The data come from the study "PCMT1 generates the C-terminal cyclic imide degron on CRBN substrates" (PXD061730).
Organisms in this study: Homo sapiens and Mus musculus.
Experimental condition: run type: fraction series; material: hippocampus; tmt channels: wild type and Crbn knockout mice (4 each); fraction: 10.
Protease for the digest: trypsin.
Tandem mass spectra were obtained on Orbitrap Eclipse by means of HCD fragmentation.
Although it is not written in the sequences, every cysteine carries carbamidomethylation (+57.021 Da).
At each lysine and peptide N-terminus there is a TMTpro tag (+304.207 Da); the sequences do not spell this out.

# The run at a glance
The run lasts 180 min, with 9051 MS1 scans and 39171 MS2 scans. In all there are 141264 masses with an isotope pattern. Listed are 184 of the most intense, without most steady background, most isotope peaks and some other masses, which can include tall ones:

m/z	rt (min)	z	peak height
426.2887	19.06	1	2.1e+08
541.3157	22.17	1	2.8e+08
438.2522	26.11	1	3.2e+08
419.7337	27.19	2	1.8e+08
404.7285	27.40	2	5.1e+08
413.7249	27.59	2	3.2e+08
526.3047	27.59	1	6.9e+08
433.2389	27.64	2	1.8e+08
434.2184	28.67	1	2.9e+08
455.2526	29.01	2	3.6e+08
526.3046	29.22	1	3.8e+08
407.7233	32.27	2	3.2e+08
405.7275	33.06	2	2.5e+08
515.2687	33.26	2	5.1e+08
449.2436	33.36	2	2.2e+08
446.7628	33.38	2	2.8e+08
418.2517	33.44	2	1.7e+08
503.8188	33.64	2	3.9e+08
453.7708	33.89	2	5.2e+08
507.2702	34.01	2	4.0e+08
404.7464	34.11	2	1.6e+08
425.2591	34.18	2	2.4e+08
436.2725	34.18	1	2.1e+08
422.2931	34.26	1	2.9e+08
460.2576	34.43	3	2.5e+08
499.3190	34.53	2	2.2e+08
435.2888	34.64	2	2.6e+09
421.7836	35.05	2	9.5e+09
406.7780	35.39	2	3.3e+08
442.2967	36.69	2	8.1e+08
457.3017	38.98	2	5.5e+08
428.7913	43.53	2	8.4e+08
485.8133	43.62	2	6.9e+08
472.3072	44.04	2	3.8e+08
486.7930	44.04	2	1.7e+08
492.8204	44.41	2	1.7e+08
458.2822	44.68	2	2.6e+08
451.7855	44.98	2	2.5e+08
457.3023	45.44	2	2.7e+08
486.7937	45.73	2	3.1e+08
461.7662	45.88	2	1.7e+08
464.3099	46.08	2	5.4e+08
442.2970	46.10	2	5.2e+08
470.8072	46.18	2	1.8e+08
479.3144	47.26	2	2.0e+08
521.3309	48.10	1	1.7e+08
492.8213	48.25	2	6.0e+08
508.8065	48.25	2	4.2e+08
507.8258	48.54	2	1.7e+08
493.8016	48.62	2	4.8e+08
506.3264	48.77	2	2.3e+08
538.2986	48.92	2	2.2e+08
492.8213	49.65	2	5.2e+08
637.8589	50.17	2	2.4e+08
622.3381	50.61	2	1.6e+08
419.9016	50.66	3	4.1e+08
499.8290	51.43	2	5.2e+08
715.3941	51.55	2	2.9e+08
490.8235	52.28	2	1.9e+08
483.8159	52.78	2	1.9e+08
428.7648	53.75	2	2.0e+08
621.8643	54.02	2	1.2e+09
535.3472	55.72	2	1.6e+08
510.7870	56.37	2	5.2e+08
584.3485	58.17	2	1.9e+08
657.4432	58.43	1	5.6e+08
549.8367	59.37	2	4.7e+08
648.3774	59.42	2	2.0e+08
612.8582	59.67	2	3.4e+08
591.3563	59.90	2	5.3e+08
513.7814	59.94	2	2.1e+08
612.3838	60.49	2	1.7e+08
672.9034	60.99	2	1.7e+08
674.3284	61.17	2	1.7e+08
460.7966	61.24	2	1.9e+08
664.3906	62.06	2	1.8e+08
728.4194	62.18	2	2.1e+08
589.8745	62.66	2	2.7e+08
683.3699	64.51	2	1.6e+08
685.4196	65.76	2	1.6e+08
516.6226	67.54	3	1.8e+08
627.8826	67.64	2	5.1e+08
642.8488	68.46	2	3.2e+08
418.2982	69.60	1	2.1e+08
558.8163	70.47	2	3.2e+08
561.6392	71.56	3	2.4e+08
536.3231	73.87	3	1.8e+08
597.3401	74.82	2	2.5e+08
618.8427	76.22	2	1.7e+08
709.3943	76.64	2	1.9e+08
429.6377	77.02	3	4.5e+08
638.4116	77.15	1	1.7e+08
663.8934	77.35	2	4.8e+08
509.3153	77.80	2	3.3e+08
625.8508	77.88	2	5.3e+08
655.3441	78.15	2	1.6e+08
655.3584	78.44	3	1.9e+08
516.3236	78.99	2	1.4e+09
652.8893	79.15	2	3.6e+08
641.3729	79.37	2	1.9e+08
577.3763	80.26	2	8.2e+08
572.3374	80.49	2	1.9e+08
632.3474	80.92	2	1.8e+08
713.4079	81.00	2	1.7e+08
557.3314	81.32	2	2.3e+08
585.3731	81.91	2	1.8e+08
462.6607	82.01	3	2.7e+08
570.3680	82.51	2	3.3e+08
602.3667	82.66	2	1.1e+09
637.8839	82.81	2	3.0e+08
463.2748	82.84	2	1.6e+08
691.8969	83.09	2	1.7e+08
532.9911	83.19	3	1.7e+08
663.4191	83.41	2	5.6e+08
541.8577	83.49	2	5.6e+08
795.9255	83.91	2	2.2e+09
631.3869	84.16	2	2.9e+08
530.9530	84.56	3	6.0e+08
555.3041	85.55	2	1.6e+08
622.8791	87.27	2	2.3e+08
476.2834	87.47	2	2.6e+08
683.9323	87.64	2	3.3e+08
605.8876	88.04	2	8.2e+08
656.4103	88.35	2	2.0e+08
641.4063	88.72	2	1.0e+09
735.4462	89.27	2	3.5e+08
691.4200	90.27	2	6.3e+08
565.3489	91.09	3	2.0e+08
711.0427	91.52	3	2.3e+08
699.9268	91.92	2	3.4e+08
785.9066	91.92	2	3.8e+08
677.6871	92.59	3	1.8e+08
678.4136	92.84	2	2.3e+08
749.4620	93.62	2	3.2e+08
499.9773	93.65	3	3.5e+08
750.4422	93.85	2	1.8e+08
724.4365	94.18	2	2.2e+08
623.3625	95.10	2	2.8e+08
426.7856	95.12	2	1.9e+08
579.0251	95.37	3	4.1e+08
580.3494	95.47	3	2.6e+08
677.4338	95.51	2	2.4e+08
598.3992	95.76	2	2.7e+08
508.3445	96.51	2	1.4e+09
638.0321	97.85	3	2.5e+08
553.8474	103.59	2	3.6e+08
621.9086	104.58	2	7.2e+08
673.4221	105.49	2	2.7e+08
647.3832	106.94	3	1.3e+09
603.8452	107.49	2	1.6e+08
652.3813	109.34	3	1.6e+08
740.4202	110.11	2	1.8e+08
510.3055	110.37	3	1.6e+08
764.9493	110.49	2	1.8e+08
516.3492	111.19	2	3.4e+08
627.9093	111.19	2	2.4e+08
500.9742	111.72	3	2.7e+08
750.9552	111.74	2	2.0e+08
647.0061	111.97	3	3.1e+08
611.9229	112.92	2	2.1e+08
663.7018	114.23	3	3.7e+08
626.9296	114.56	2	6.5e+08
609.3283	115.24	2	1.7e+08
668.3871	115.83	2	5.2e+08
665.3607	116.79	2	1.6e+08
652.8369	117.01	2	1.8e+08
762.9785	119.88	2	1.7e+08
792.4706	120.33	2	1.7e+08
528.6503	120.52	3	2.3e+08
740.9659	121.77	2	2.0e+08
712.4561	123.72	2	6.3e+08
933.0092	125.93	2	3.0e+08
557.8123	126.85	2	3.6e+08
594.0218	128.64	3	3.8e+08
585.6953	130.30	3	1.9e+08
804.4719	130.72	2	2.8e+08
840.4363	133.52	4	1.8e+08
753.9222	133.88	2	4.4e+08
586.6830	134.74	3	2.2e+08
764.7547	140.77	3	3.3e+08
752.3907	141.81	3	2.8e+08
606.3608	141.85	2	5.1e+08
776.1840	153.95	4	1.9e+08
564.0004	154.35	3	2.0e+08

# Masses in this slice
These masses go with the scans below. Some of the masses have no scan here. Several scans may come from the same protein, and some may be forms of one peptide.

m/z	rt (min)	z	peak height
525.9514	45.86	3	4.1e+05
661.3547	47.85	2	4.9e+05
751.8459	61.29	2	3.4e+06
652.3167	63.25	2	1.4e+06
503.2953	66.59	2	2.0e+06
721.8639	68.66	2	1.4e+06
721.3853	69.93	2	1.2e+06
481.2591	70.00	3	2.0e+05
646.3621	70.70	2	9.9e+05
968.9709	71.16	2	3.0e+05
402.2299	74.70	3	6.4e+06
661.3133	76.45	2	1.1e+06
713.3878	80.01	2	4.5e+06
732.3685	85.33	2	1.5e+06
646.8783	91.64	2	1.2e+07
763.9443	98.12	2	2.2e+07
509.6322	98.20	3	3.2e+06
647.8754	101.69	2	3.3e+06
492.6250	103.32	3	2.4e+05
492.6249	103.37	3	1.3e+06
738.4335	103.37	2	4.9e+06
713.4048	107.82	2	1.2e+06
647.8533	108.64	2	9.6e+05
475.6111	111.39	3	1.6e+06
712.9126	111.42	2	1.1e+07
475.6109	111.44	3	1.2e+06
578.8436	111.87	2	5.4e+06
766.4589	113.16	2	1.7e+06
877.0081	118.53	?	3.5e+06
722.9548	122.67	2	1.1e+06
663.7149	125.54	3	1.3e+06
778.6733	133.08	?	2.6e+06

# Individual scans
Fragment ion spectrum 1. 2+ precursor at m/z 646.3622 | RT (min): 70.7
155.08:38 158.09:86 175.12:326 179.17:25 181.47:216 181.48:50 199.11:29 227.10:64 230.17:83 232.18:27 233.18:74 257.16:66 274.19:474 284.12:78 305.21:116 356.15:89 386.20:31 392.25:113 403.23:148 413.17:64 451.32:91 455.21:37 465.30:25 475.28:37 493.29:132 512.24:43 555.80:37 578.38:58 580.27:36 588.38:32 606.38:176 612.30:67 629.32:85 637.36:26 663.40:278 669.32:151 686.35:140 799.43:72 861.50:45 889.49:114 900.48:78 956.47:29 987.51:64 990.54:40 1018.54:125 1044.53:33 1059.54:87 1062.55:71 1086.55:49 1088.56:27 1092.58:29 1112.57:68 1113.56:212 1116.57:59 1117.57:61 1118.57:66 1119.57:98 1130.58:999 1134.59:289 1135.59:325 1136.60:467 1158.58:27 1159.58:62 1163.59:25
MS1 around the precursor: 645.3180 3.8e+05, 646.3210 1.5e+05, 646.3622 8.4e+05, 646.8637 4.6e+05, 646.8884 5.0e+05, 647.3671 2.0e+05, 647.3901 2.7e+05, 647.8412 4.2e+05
Candidates:
1. STLGPEEVR	secure, 99%
Fragment annotation:
158.09 y1-NH3
175.12 y1
257.16 y2-NH3
274.19 y2
284.12 int GPE
305.21 tag ion
356.15 int PEE
386.20 y3-NH3
392.25 b1
403.23 y3
413.17 int GPEE
455.21 int PEEV
465.30 a2
475.28 b2-H2O
493.29 b2
578.38 a3
606.38 b3
612.30 y5-NH3
629.32 y5
637.36 prec-H2O(2+)
663.40 b4
669.32 y6-NH3
686.35 y6
799.43 y7
861.50 a6
889.49 b6
900.48 y8
990.54 a7
1018.54 b7

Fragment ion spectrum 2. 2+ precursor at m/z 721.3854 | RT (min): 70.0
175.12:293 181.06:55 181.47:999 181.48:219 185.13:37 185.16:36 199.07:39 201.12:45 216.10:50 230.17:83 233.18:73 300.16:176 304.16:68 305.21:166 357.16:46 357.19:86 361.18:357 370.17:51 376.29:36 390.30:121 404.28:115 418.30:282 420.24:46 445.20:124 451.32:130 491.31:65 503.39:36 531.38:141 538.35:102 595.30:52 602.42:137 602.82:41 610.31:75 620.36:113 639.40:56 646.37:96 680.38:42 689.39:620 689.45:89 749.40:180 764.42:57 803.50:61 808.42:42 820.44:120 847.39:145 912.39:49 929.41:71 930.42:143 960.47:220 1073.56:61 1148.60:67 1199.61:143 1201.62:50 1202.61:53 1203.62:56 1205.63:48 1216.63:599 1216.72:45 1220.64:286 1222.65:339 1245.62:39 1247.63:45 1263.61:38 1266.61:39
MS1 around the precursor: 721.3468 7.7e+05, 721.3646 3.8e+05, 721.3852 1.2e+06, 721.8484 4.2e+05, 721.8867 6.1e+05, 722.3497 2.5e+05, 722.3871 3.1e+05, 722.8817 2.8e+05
Candidates:
1. LIASNSTM[Oxidation]ER	probable, 90%
Fragment annotation:
175.12 y1
304.16 y2
305.21 tag ion
390.30 a1
418.30 b1
503.39 a2
531.38 b2
602.42 b3
689.39 prec-CH4SO(2+)
689.45 b4
803.50 b5
847.39 y8-CH4SO
960.47 y9-CH4SO

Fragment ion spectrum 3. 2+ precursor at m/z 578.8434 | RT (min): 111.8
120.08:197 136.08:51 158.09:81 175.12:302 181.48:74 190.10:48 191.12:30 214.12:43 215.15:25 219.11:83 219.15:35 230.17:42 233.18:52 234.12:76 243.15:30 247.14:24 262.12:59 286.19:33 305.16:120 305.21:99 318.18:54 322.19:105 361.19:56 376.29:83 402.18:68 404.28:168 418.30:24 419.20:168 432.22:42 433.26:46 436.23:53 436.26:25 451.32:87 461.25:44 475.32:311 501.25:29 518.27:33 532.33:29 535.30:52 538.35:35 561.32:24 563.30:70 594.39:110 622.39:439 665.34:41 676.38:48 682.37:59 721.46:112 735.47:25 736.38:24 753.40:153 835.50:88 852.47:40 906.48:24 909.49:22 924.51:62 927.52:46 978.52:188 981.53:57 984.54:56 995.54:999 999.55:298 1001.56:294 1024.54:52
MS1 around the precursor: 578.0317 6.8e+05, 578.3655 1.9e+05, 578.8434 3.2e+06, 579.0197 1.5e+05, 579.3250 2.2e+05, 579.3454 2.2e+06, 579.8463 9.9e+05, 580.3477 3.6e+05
Candidates:
1. VAFVNFR	secure, 99%
Fragment annotation:
120.08 F immonium
158.09 y1-NH3
175.12 y1
191.12 int AF-CO
214.12 int VN
219.11 int AF
219.15 int FV-CO
234.12 int NF-CO
247.14 int FV
262.12 int NF
305.16 y2-NH3
305.21 tag ion
318.18 int AFV
322.19 y2
361.19 int FVN
376.29 a1
404.28 b1
419.20 y3-NH3
432.22 int AFVN
436.23 y3
475.32 b2
518.27 y4-NH3
535.30 y4
594.39 a3
622.39 b3
665.34 y5-NH3
682.37 y5
721.46 b4
736.38 y6-NH3
753.40 y6
835.50 b5

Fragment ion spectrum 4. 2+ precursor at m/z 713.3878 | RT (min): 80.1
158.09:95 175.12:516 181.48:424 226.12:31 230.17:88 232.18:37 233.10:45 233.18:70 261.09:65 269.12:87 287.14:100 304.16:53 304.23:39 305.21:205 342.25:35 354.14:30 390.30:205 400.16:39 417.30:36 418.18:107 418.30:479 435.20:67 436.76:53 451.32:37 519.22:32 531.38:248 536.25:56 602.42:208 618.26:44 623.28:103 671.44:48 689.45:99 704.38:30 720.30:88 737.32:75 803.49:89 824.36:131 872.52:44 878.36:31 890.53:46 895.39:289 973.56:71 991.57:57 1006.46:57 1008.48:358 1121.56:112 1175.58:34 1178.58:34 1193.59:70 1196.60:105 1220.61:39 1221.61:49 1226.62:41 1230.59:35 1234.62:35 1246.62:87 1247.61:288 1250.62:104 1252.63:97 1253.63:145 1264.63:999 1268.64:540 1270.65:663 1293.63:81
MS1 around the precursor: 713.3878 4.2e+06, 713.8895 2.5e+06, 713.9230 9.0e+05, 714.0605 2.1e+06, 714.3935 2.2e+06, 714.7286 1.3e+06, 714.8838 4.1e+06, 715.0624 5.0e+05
Compared with scan 2, this peptide measures about 16.00 Da lighter. The peaks in common include that scan's b1, b2, b3, b4, b5, y1 and y2.
Candidates:
1. LIASNSTMER	secure, 99%
Fragment annotation:
158.09 y1-NH3
175.12 y1
233.10 int TM
261.09 int ME
287.14 y2-NH3
304.16 y2
305.21 tag ion
390.30 a1
418.18 y3-NH3
418.30 b1
435.20 y3
519.22 y4-NH3
531.38 b2
536.25 y4
602.42 b3
623.28 y5
671.44 b4-H2O
689.45 b4
704.38 prec-H2O(2+)
720.30 y6-NH3
737.32 y6
803.49 b5
824.36 y7
872.52 b6-H2O
878.36 y8-NH3
890.53 b6
895.39 y8
973.56 b7-H2O
991.57 b7
1008.48 y9

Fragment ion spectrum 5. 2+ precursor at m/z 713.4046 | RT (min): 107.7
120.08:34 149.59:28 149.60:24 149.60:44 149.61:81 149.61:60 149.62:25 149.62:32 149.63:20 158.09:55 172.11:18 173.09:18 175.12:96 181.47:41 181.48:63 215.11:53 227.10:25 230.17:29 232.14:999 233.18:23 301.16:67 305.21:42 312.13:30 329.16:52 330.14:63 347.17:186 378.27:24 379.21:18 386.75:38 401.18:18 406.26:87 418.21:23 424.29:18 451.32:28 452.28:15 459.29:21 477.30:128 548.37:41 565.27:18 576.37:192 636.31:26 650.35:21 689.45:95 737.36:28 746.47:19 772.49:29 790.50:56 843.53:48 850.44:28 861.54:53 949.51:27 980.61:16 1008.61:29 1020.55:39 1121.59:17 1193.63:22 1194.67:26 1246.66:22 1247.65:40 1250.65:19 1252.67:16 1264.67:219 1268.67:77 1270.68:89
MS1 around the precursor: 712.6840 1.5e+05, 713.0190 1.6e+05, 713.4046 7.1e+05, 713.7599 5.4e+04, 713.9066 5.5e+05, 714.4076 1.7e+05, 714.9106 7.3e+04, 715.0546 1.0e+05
Candidates:
1. TAVLTAFAN[Deamidated]GR	secure, 99%
Fragment annotation:
120.08 F immonium
158.09 y1-NH3
173.09 int TA
175.12 y1
215.11 y2-NH3
232.14 y2
305.21 tag ion
329.16 y3-H2O
330.14 y3-NH3
347.17 y3
378.27 a1
401.18 y4-NH3
406.26 b1
418.21 y4
459.29 b2-H2O
477.30 b2
548.37 a3
565.27 y5
576.37 b3
636.31 y6
689.45 b4
737.36 y7
772.49 b5-H2O
790.50 b5
843.53 b6-H2O
850.44 y8
861.54 b6
949.51 y9
980.61 a7
1008.61 b7
1020.55 y10
1194.67 b9

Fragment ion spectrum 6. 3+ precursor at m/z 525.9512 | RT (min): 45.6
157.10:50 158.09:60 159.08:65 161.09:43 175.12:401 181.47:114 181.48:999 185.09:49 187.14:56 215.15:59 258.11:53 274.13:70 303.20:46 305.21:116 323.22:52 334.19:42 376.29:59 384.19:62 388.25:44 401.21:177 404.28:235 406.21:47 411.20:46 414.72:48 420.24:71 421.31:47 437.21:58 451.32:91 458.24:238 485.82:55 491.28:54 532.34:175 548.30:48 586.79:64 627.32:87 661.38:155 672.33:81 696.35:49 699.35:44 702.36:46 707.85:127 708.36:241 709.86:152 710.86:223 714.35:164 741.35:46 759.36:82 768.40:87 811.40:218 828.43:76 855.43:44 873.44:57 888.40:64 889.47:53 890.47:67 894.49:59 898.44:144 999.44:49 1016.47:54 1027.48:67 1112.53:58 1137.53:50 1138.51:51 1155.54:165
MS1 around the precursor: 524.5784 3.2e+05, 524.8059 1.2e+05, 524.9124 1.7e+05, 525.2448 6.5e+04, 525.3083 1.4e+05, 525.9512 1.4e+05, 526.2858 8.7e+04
Candidates:
1. VQESPSSRPER	secure, 99%
Fragment annotation:
158.09 y1-NH3
175.12 y1
305.21 tag ion
376.29 a1
384.19 y3-NH3
401.21 y3
404.28 b1
406.21 y7-NH3(2+)
414.72 y7(2+)
458.24 y8(2+)
532.34 b2
586.79 y10(2+)
627.32 y5-NH3
661.38 b3
714.35 y6-NH3
811.40 y7-NH3
828.43 y7
898.44 y8-NH3
1027.48 y9-NH3
1155.54 y10-NH3

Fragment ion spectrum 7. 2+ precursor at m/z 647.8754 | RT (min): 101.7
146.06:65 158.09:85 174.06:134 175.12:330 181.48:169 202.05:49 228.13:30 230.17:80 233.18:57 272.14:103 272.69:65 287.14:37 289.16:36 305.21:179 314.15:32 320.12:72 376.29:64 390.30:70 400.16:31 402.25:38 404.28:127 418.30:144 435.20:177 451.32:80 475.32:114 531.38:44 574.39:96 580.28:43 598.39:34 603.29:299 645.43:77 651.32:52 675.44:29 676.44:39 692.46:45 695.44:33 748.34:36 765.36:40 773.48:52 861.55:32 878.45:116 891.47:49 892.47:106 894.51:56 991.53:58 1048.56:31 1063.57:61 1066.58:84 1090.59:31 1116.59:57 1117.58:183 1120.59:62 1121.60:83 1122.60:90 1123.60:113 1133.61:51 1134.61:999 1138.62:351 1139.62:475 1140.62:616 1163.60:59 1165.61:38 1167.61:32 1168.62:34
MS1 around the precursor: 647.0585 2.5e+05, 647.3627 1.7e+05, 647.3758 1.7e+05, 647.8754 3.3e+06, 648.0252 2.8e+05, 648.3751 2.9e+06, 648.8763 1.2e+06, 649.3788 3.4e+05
Candidates:
1. VAVTW[Dioxidation]LNR	probable, 90%
Fragment annotation:
158.09 y1-NH3
175.12 y1
272.14 y2-NH3
289.16 y2
305.21 tag ion
376.29 a1
402.25 y3
404.28 b1
475.32 b2
574.39 b3
603.29 y4-NH3
675.44 b4
891.47 y7

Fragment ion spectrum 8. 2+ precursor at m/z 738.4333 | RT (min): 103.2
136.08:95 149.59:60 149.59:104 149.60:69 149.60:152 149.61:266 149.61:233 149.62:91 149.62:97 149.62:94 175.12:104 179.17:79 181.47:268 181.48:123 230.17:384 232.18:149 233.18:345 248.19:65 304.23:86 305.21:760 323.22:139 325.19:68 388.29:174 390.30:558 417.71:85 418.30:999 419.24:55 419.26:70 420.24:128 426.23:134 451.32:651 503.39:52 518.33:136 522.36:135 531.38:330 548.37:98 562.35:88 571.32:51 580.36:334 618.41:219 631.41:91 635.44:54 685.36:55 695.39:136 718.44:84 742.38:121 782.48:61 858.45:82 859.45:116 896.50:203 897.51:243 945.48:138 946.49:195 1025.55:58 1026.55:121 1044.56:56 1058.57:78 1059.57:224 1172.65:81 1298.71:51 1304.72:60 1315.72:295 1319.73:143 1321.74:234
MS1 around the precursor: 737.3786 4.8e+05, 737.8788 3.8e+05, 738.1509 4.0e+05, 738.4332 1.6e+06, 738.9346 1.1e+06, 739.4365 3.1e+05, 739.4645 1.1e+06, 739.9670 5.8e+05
Candidates:
1. ILSYDEK	secure, 99%
Fragment annotation:
136.08 Y immonium
305.21 tag ion
390.30 a1
418.30 b1
451.32 y1
503.39 a2
531.38 b2
562.35 y2-H2O
580.36 y2
618.41 b3
695.39 y3
858.45 y4
896.50 b5
945.48 y5
1025.55 b6
1058.57 y6

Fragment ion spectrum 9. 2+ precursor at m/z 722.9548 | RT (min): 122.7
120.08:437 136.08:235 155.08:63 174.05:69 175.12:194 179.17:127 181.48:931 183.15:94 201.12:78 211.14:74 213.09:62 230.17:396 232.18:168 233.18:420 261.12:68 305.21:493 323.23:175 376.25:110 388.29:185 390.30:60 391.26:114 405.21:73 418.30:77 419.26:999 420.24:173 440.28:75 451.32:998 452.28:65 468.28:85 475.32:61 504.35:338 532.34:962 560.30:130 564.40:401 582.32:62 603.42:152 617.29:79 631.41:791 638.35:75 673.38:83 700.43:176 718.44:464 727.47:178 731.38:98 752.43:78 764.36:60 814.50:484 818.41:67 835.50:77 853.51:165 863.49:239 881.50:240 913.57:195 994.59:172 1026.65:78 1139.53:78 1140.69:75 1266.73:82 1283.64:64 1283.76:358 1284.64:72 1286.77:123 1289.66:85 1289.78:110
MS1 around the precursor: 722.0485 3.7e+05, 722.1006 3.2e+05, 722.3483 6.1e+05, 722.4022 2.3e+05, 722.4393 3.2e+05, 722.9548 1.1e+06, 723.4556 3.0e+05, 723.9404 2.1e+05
Candidates:
1. NLVSYLK	secure, 99%
Fragment annotation:
136.08 Y immonium
305.21 tag ion
391.26 a1
419.26 b1
451.32 y1
504.35 a2
532.34 b2
564.40 y2
603.42 a3
631.41 b3
700.43 b4-H2O
718.44 b4
727.47 y3
814.50 y4
853.51 a5
863.49 b5-H2O
881.50 b5
913.57 y5
994.59 b6
1026.65 y6

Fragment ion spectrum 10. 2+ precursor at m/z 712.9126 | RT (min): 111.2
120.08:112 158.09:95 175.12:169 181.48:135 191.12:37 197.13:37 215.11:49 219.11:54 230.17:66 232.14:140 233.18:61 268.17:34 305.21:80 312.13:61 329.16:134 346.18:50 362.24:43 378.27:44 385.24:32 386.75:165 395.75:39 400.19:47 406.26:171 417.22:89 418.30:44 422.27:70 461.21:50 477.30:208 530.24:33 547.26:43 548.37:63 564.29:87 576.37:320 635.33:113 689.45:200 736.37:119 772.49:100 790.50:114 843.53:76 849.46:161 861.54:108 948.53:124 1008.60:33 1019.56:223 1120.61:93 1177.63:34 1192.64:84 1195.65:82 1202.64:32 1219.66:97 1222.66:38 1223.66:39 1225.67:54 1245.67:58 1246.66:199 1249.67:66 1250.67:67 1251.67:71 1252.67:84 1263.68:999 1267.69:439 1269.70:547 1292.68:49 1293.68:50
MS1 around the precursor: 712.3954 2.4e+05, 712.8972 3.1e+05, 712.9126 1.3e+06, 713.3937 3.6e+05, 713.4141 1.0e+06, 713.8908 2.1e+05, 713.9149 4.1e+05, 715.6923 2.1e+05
Relative to scan 5, the neutral mass is about 0.98 Da lighter. The peaks in common include scan 5's b2, b3, b4, b5, b6, b7, y1 and y2. Shifted by that mass: that scan's y3 to 346.18, y4 to 417.22, y5 to 564.29, y6 to 635.33, y7 to 736.37.
Candidates:
1. TAVLTAFANGR	secure, 99%
Fragment annotation:
120.08 F immonium
158.09 y1-NH3
175.12 y1
191.12 int AF-CO
215.11 y2-NH3
219.11 int AF
232.14 y2
305.21 tag ion
329.16 y3-NH3
346.18 y3
378.27 a1
385.24 int AVLT
400.19 y4-NH3
406.26 b1
417.22 y4
477.30 b2
547.26 y5-NH3
548.37 a3
564.29 y5
576.37 b3
635.33 y6
689.45 b4
736.37 y7
772.49 b5-H2O
790.50 b5
843.53 b6-H2O
849.46 y8
861.54 b6
948.53 y9
1008.60 b7
1019.56 y10

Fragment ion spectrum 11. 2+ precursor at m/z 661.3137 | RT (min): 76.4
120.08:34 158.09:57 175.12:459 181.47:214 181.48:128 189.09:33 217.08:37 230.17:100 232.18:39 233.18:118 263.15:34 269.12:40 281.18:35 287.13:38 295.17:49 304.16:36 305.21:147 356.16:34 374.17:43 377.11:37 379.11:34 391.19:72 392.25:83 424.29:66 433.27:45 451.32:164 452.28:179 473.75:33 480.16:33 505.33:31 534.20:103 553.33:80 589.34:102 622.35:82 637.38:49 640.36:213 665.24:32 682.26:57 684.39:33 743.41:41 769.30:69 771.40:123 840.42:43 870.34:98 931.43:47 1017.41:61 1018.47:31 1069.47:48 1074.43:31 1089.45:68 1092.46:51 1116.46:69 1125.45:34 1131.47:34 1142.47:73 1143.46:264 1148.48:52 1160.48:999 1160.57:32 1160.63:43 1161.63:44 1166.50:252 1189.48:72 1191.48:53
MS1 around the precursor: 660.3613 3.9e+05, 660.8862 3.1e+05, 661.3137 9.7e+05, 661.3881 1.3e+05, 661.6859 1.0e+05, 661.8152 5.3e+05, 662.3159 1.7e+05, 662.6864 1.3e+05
Candidates:
1. FTSMCSER	secure, 99%
Fragment annotation:
120.08 F immonium
158.09 y1-NH3
175.12 y1
287.13 y2-NH3
304.16 y2
305.21 tag ion
374.17 y3-NH3
377.11 int CSE
379.11 int SMC
391.19 y3
424.29 a1
452.28 b1
480.16 int TSMC
534.20 y4-NH3
553.33 b2
622.35 b3-H2O
640.36 b3
665.24 y5-NH3
682.26 y5
743.41 a4
769.30 y6
771.40 b4
870.34 y7
931.43 b5
1018.47 b6

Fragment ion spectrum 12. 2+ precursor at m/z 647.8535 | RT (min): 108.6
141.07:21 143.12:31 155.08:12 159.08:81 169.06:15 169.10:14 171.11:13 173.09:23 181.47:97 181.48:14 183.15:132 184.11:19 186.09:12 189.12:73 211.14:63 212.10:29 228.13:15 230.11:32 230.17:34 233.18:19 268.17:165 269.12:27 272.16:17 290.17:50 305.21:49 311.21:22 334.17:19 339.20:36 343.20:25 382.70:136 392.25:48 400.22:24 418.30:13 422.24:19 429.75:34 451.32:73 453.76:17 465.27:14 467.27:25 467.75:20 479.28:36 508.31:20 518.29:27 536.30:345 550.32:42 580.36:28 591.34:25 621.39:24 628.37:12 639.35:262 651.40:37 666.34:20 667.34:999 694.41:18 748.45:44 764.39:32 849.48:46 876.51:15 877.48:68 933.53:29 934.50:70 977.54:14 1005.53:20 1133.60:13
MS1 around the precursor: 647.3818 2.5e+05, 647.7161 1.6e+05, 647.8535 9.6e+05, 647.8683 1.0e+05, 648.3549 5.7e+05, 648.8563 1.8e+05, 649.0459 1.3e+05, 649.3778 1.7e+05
Candidates:
1. SSGMPLGATGL	secure, 99%
Fragment annotation:
141.07 int TG-H2O
155.08 int AT-H2O
159.08 int TG
171.11 y2-H2O
173.09 int AT
183.15 int PL-CO
189.12 y2
211.14 int PL
212.10 int GAT-H2O
230.11 int GAT
268.17 int PLG
272.16 y3-H2O
290.17 y3
305.21 tag ion
339.20 int PLGA
343.20 y4-H2O
392.25 b1
400.22 y5-H2O
479.28 b2
508.31 a3
518.29 b3-H2O
536.30 b3
628.37 y7
639.35 prec-NH3(2+)
667.34 b4
764.39 b5
849.48 a6
877.48 b6
934.50 b7
977.54 a8
1005.53 b8

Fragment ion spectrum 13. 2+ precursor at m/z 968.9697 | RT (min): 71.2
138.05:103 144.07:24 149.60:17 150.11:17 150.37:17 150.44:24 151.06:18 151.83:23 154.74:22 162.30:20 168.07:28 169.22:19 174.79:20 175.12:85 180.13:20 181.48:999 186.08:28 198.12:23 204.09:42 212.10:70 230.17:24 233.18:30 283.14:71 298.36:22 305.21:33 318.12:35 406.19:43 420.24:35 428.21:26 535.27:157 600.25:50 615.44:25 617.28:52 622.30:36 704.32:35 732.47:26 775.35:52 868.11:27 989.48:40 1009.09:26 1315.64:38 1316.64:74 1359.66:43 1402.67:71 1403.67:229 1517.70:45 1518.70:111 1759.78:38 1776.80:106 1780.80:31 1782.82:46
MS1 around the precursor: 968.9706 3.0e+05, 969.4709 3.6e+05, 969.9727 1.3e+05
Candidates:
1. DDSPTQTLASPNACR	secure, 99%
Fragment annotation:
175.12 y1
283.14 int PNA
305.21 tag ion
318.12 y2-NH3
406.19 y3
420.24 b1
535.27 b2
600.25 y5-NH3
617.28 y5
622.30 b3
704.32 y6
775.35 y7
989.48 y9
1315.64 y12
1402.67 y13
1517.70 y14

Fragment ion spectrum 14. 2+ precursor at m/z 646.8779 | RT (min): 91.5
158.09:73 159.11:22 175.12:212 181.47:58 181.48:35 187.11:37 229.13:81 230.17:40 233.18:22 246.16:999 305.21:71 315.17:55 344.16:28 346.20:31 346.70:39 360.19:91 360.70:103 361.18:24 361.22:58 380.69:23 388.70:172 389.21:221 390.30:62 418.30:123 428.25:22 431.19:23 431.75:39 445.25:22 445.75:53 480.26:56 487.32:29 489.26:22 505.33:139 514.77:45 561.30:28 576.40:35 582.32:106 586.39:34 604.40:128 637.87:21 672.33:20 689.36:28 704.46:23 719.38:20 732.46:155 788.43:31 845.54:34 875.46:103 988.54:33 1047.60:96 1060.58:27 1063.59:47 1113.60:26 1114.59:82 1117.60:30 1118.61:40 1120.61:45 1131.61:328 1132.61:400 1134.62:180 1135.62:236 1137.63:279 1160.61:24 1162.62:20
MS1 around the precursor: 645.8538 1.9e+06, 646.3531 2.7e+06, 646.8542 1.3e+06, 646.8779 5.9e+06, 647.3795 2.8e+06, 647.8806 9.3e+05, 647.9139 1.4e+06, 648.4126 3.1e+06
Candidates:
1. LSVQLSDAR	secure, 99%
Fragment annotation:
158.09 y1-NH3
159.11 int SV-CO
175.12 y1
187.11 int SV
229.13 y2-NH3
246.16 y2
305.21 tag ion
315.17 int SVQ
344.16 y3-NH3
361.18 y3
390.30 a1
418.30 b1
428.25 int SVQL
431.19 y4-NH3
487.32 b2-H2O
505.33 b2
561.30 y5
576.40 a3
586.39 b3-H2O
604.40 b3
637.87 prec-H2O(2+)
672.33 y6-NH3
689.36 y6
704.46 a4
732.46 b4
788.43 y7
845.54 b5
875.46 y8
1047.60 b7

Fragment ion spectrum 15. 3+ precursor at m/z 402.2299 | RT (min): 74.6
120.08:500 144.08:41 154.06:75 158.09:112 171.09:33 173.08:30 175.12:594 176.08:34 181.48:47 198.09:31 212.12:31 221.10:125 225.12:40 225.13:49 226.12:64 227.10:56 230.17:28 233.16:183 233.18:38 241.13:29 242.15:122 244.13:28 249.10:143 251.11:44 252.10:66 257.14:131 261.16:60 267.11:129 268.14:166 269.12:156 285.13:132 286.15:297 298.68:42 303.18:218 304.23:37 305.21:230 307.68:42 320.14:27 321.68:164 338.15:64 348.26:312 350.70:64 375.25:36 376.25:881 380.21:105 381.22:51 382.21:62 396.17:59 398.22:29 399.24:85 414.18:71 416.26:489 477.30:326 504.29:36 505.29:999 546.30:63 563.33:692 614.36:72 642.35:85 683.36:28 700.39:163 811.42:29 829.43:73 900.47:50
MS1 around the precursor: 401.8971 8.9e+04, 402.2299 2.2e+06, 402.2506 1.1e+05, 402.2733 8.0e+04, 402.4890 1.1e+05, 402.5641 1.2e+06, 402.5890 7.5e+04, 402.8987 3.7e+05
Candidates:
1. AEHFLQR	secure, 99%
Fragment annotation:
120.08 F immonium
158.09 y1-NH3
175.12 y1
233.16 int FL-CO
242.15 int LQ
249.10 int EH-H2O
257.14 int HF-CO
261.16 int FL
267.11 int EH
285.13 int HF
286.15 y2-NH3
303.18 y2
305.21 tag ion
321.68 b3(2+)
348.26 a1
350.70 y5(2+)
376.25 b1
396.17 int EHF-H2O
398.22 int HFL
399.24 y3-NH3
414.18 int EHF
416.26 y3
477.30 a2
505.29 b2
546.30 y4-NH3
563.33 y4
614.36 a3
642.35 b3
683.36 y5-NH3
700.39 y5
811.42 y6-H2O
829.43 y6

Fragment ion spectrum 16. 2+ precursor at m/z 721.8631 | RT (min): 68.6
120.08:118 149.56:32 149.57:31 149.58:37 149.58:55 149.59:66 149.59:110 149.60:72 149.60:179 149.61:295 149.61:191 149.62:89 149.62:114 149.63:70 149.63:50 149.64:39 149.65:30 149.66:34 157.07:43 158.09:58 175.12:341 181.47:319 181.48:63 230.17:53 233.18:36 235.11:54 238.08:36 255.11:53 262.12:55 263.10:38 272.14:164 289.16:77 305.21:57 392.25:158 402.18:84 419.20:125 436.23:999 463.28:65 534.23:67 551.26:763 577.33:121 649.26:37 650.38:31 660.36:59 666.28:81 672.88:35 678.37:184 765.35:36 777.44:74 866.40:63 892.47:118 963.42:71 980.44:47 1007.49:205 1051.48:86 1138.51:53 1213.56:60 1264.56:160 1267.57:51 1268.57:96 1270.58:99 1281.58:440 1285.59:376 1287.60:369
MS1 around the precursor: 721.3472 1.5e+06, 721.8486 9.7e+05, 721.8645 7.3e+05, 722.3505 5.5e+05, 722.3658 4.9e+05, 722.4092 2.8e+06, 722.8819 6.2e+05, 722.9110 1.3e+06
Candidates:
1. SANTVDDFNR	secure, 99%
Fragment annotation:
120.08 F immonium
158.09 y1-NH3
175.12 y1
235.11 int DF-CO
262.12 int FN
263.10 int DF
272.14 y2-NH3
289.16 y2
305.21 tag ion
392.25 b1
419.20 y3-NH3
436.23 y3
463.28 b2
534.23 y4-NH3
551.26 y4
577.33 b3
649.26 y5-NH3
650.38 a4
660.36 b4-H2O
666.28 y5
678.37 b4
765.35 y6
777.44 b5
866.40 y7
892.47 b6
963.42 y8-NH3
980.44 y8
1007.49 b7
1051.48 y9

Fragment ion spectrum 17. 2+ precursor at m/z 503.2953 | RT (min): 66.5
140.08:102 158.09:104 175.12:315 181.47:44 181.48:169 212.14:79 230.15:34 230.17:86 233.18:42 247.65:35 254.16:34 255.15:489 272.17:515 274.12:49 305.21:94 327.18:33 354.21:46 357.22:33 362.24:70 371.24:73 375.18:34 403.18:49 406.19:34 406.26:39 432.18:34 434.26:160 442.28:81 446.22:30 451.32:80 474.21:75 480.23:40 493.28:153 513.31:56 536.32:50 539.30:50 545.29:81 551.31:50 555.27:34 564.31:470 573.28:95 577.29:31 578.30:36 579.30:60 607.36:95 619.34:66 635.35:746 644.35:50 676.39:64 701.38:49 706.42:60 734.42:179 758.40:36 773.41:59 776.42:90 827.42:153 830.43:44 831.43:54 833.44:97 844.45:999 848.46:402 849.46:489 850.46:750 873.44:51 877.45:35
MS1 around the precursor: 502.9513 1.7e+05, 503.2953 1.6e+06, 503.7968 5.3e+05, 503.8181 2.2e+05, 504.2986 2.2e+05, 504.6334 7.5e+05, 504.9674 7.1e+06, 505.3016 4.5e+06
Candidates:
1. GMAAVPR	secure, 99%
Fragment annotation:
158.09 y1-NH3
175.12 y1
254.16 y2-H2O
255.15 y2-NH3
272.17 y2
274.12 int MAA
305.21 tag ion
354.21 y3-NH3
362.24 b1
371.24 y3
442.28 y4
493.28 b2
513.31 y5
536.32 a3
564.31 b3
607.36 a4
635.35 b4
644.35 y6
706.42 a5
734.42 b5

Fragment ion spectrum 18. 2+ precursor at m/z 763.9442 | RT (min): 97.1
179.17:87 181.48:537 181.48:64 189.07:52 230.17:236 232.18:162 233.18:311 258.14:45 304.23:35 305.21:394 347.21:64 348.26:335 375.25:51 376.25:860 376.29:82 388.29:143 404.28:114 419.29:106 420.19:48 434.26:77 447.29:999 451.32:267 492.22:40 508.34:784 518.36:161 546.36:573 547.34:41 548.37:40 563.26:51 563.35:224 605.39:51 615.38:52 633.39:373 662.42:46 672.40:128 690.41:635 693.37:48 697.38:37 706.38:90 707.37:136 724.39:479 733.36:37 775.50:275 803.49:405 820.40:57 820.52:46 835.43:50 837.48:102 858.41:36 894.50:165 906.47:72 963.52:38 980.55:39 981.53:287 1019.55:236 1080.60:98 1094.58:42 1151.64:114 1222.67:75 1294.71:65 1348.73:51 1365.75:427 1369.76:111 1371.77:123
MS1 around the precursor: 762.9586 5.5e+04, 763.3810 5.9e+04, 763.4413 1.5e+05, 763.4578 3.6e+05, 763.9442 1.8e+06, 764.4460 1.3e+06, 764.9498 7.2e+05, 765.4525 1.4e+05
Candidates:
1. EICQAIGK	secure, 99%
Fragment annotation:
305.21 tag ion
434.26 b1
451.32 y1
508.34 y2
547.34 b2
707.37 b3
803.49 y5-NH3
820.52 y5
835.43 b4
906.47 b5
963.52 y6-NH3
980.55 y6
1019.55 b6

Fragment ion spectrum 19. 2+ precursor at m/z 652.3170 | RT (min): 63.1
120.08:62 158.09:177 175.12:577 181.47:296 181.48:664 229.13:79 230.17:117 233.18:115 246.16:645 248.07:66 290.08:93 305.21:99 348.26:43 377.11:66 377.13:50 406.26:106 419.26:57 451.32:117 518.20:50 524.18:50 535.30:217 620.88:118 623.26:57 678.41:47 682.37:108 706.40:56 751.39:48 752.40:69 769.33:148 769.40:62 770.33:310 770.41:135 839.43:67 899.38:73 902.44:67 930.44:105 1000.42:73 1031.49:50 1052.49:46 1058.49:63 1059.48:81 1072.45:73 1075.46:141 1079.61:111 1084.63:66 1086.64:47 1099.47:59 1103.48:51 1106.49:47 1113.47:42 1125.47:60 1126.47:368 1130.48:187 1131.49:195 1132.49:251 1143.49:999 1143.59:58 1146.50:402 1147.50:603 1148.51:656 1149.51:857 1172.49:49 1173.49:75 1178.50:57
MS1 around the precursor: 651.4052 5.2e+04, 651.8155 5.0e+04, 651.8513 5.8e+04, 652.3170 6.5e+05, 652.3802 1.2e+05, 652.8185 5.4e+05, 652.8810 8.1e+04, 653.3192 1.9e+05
Candidates:
1. TEFSCEAR	secure, 99%
Fragment annotation:
120.08 F immonium
158.09 y1-NH3
175.12 y1
229.13 y2-NH3
246.16 y2
305.21 tag ion
377.11 int SCE
406.26 b1
518.20 y4-NH3
524.18 int EFSC
535.30 b2
682.37 b3
751.39 b4-H2O
769.33 y6
769.40 b4

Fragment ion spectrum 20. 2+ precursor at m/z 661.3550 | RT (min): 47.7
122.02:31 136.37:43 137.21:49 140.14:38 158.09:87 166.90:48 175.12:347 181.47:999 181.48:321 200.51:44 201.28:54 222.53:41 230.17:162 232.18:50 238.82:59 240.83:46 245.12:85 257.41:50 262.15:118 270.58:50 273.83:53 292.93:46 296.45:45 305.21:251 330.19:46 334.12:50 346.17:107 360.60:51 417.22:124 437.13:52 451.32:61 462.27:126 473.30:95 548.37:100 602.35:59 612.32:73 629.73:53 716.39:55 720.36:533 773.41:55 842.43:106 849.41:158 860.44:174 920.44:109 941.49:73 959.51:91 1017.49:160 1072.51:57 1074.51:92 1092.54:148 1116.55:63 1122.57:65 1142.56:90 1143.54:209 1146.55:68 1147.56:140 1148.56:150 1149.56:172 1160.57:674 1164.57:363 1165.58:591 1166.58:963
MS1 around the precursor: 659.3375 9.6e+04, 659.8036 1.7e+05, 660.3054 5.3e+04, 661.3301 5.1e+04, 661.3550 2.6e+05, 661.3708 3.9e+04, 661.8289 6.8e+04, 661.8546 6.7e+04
Candidates:
1. PAEGGGSVTSR	secure, 99%
Fragment annotation:
158.09 y1-NH3
175.12 y1
245.12 y2-NH3
262.15 y2
305.21 tag ion
346.17 y3-NH3
462.27 y4
473.30 b2
602.35 b3
716.39 b5
720.36 y8
773.41 b6
842.43 b7-H2O
849.41 y9
860.44 b7
920.44 y10
941.49 b8-H2O
959.51 b8

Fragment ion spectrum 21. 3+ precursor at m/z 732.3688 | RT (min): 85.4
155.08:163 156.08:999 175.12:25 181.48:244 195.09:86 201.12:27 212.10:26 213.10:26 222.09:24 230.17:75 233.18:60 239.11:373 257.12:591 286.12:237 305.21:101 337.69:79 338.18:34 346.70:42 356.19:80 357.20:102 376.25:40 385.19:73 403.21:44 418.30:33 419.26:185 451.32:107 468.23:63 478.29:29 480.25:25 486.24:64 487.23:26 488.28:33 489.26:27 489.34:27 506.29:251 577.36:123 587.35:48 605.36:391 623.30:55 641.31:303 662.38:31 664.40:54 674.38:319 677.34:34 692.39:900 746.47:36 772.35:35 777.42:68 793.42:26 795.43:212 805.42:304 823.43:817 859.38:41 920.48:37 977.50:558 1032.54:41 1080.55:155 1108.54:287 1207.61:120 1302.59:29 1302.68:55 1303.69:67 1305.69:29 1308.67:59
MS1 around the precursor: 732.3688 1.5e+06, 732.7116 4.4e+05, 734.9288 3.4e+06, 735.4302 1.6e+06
Candidates: no confident match

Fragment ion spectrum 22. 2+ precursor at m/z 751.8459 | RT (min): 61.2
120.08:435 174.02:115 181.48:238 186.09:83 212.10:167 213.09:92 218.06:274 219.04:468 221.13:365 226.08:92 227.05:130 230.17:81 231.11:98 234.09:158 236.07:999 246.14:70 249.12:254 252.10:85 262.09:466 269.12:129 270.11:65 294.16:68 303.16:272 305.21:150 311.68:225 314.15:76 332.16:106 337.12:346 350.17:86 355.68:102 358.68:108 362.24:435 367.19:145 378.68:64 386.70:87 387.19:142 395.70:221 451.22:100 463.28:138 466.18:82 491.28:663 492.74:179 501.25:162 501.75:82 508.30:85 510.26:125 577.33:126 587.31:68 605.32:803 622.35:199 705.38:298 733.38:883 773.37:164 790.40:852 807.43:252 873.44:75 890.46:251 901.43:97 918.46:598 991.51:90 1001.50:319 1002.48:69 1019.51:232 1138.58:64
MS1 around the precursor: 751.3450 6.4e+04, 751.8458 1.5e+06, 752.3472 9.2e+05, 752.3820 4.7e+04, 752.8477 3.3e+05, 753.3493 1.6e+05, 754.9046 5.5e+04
Candidates:
1. GENQGQTFTCG	secure, 99%
Fragment annotation:
120.08 F immonium
186.09 int QG
218.06 y2-H2O
221.13 int TF-CO
231.11 int TF-H2O
234.09 int TC-CO
236.07 y2
249.12 int TF
262.09 int TC
305.21 tag ion
332.16 int TFT-H2O
337.12 y3
350.17 int TFT
362.24 b1
463.28 a2
466.18 y4-H2O
491.28 b2
577.33 a3
587.31 b3-H2O
605.32 b3
705.38 a4
733.38 b4
773.37 b5-NH3
790.40 b5
890.46 a6
901.43 b6-NH3
918.46 b6
991.51 a7
1001.50 b7-H2O
1002.48 b7-NH3
1019.51 b7

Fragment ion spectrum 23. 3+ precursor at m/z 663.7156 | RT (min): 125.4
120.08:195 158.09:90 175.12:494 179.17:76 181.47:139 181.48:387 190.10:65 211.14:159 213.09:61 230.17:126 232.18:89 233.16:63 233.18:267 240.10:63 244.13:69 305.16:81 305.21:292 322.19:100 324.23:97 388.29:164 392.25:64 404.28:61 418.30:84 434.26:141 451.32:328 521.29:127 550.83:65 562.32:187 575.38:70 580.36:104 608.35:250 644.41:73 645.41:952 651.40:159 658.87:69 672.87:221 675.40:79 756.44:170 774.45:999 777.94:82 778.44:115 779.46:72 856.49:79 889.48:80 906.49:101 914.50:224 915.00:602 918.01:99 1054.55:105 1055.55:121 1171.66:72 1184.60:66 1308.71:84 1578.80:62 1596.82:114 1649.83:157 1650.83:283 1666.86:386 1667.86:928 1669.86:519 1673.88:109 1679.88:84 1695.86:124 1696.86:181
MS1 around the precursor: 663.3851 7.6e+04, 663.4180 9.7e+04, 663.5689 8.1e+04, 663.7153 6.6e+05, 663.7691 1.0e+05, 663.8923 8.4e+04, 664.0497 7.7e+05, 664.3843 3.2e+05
Candidates:
1. SEFKDEPLLFR	secure, 99%
Fragment annotation:
120.08 F immonium
158.09 y1-NH3
175.12 y1
305.16 y2-NH3
305.21 tag ion
322.19 y2
324.23 int PLL
392.25 b1
521.29 b2
550.83 b4(2+)
608.35 b5(2+)
645.41 y5
672.87 b6(2+)
756.44 y6-H2O
774.45 y6
777.94 b8(2+)
778.44 b8(2+) isotope
889.48 y7

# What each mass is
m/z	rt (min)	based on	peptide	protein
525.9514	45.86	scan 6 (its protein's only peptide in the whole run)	VQESPSSRPER	RIKEN cDNA 2900026A02 gene (A0A1B0GR85) (rests on one peptide)
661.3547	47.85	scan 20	PAEGGGSVTSR	Gad2
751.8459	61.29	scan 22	GENQGQTFTCG	Dpp6
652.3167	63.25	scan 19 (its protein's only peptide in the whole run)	TEFSCEAR	Tyro3 (rests on one peptide)
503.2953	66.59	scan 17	GMAAVPR	Gad2
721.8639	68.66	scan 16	SANTVDDFNR	Dpp6
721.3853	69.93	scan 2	LIASNSTM[Oxidation]ER	Actl6b
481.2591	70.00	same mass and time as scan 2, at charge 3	LIASNSTM[Oxidation]ER	Actl6b
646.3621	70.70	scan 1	STLGPEEVR	Heatr5b
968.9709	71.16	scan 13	DDSPTQTLASPNACR	Tbc1d15
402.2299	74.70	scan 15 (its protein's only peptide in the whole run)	AEHFLQR	Extl2 (rests on one peptide)
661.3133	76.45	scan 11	FTSMCSER	Prex2
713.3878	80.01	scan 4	LIASNSTMER	Actl6b
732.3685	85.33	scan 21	unassigned	-
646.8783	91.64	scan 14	LSVQLSDAR	Cuedc2
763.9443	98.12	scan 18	EICQAIGK	Heatr5b
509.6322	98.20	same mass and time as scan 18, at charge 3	EICQAIGK	Heatr5b
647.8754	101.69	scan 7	VAVTW[Dioxidation]LNR	Dpp6
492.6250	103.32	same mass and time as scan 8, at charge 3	ILSYDEK	Dpp6
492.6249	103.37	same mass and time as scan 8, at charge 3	ILSYDEK	Dpp6
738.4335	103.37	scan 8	ILSYDEK	Dpp6
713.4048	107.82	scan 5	TAVLTAFAN[Deamidated]GR	Actl6b (or a close relative)
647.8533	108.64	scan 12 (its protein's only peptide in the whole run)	SSGMPLGATGL	Gria1 (rests on one peptide)
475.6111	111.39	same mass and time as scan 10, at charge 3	TAVLTAFANGR	Actl6b (or a close relative)
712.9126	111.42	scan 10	TAVLTAFANGR	Actl6b (or a close relative)
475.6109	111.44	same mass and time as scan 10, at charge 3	TAVLTAFANGR	Actl6b (or a close relative)
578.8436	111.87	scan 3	VAFVNFR	Rbm15
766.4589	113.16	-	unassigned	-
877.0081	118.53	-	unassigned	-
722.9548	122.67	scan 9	NLVSYLK	Rbm15 (or a close relative)
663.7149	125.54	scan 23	SEFKDEPLLFR	Prex2
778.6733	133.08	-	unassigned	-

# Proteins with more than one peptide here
- Scans 1 and 18: 2 peptides of HEAT repeat-containing protein 5B (Heatr5b, Q8C547). These scans cover residues 380-387 and 842-850 of its 2070 residues.
- Scans 2, 4, 5 and 10: 2 peptides of Actin-like protein 6B (Actl6b, Q99MR0). These scans cover residues 151-161 and 377-386 of its 426 residues. 1 of the peptides could also come from a close relative.
- Scans 3 and 9: 2 peptides of RNA-binding protein 15 (Rbm15, Q0VBL3). These scans cover residues 216-222 and 891-897 of its 962 residues. 1 of the peptides could also come from a close relative.
- Scans 7, 8, 16 and 22: 4 peptides of A-type potassium channel modulatory protein DPP6 (Dpp6, Q9Z218). These scans cover residues 333-340, 429-435, 455-464 and 665-675 of its 804 residues.
- Scans 11 and 23: 2 peptides of Phosphatidylinositol 3,4,5-trisphosphate-dependent Rac exchanger 2 protein (Prex2, Q3LAC4). These scans cover residues 544-554 and 877-884 of its 1598 residues.
- Scans 17 and 20: 2 peptides of Glutamate decarboxylase 2 (Gad2, P48320). These scans cover residues 55-65 and 266-272 of its 585 residues.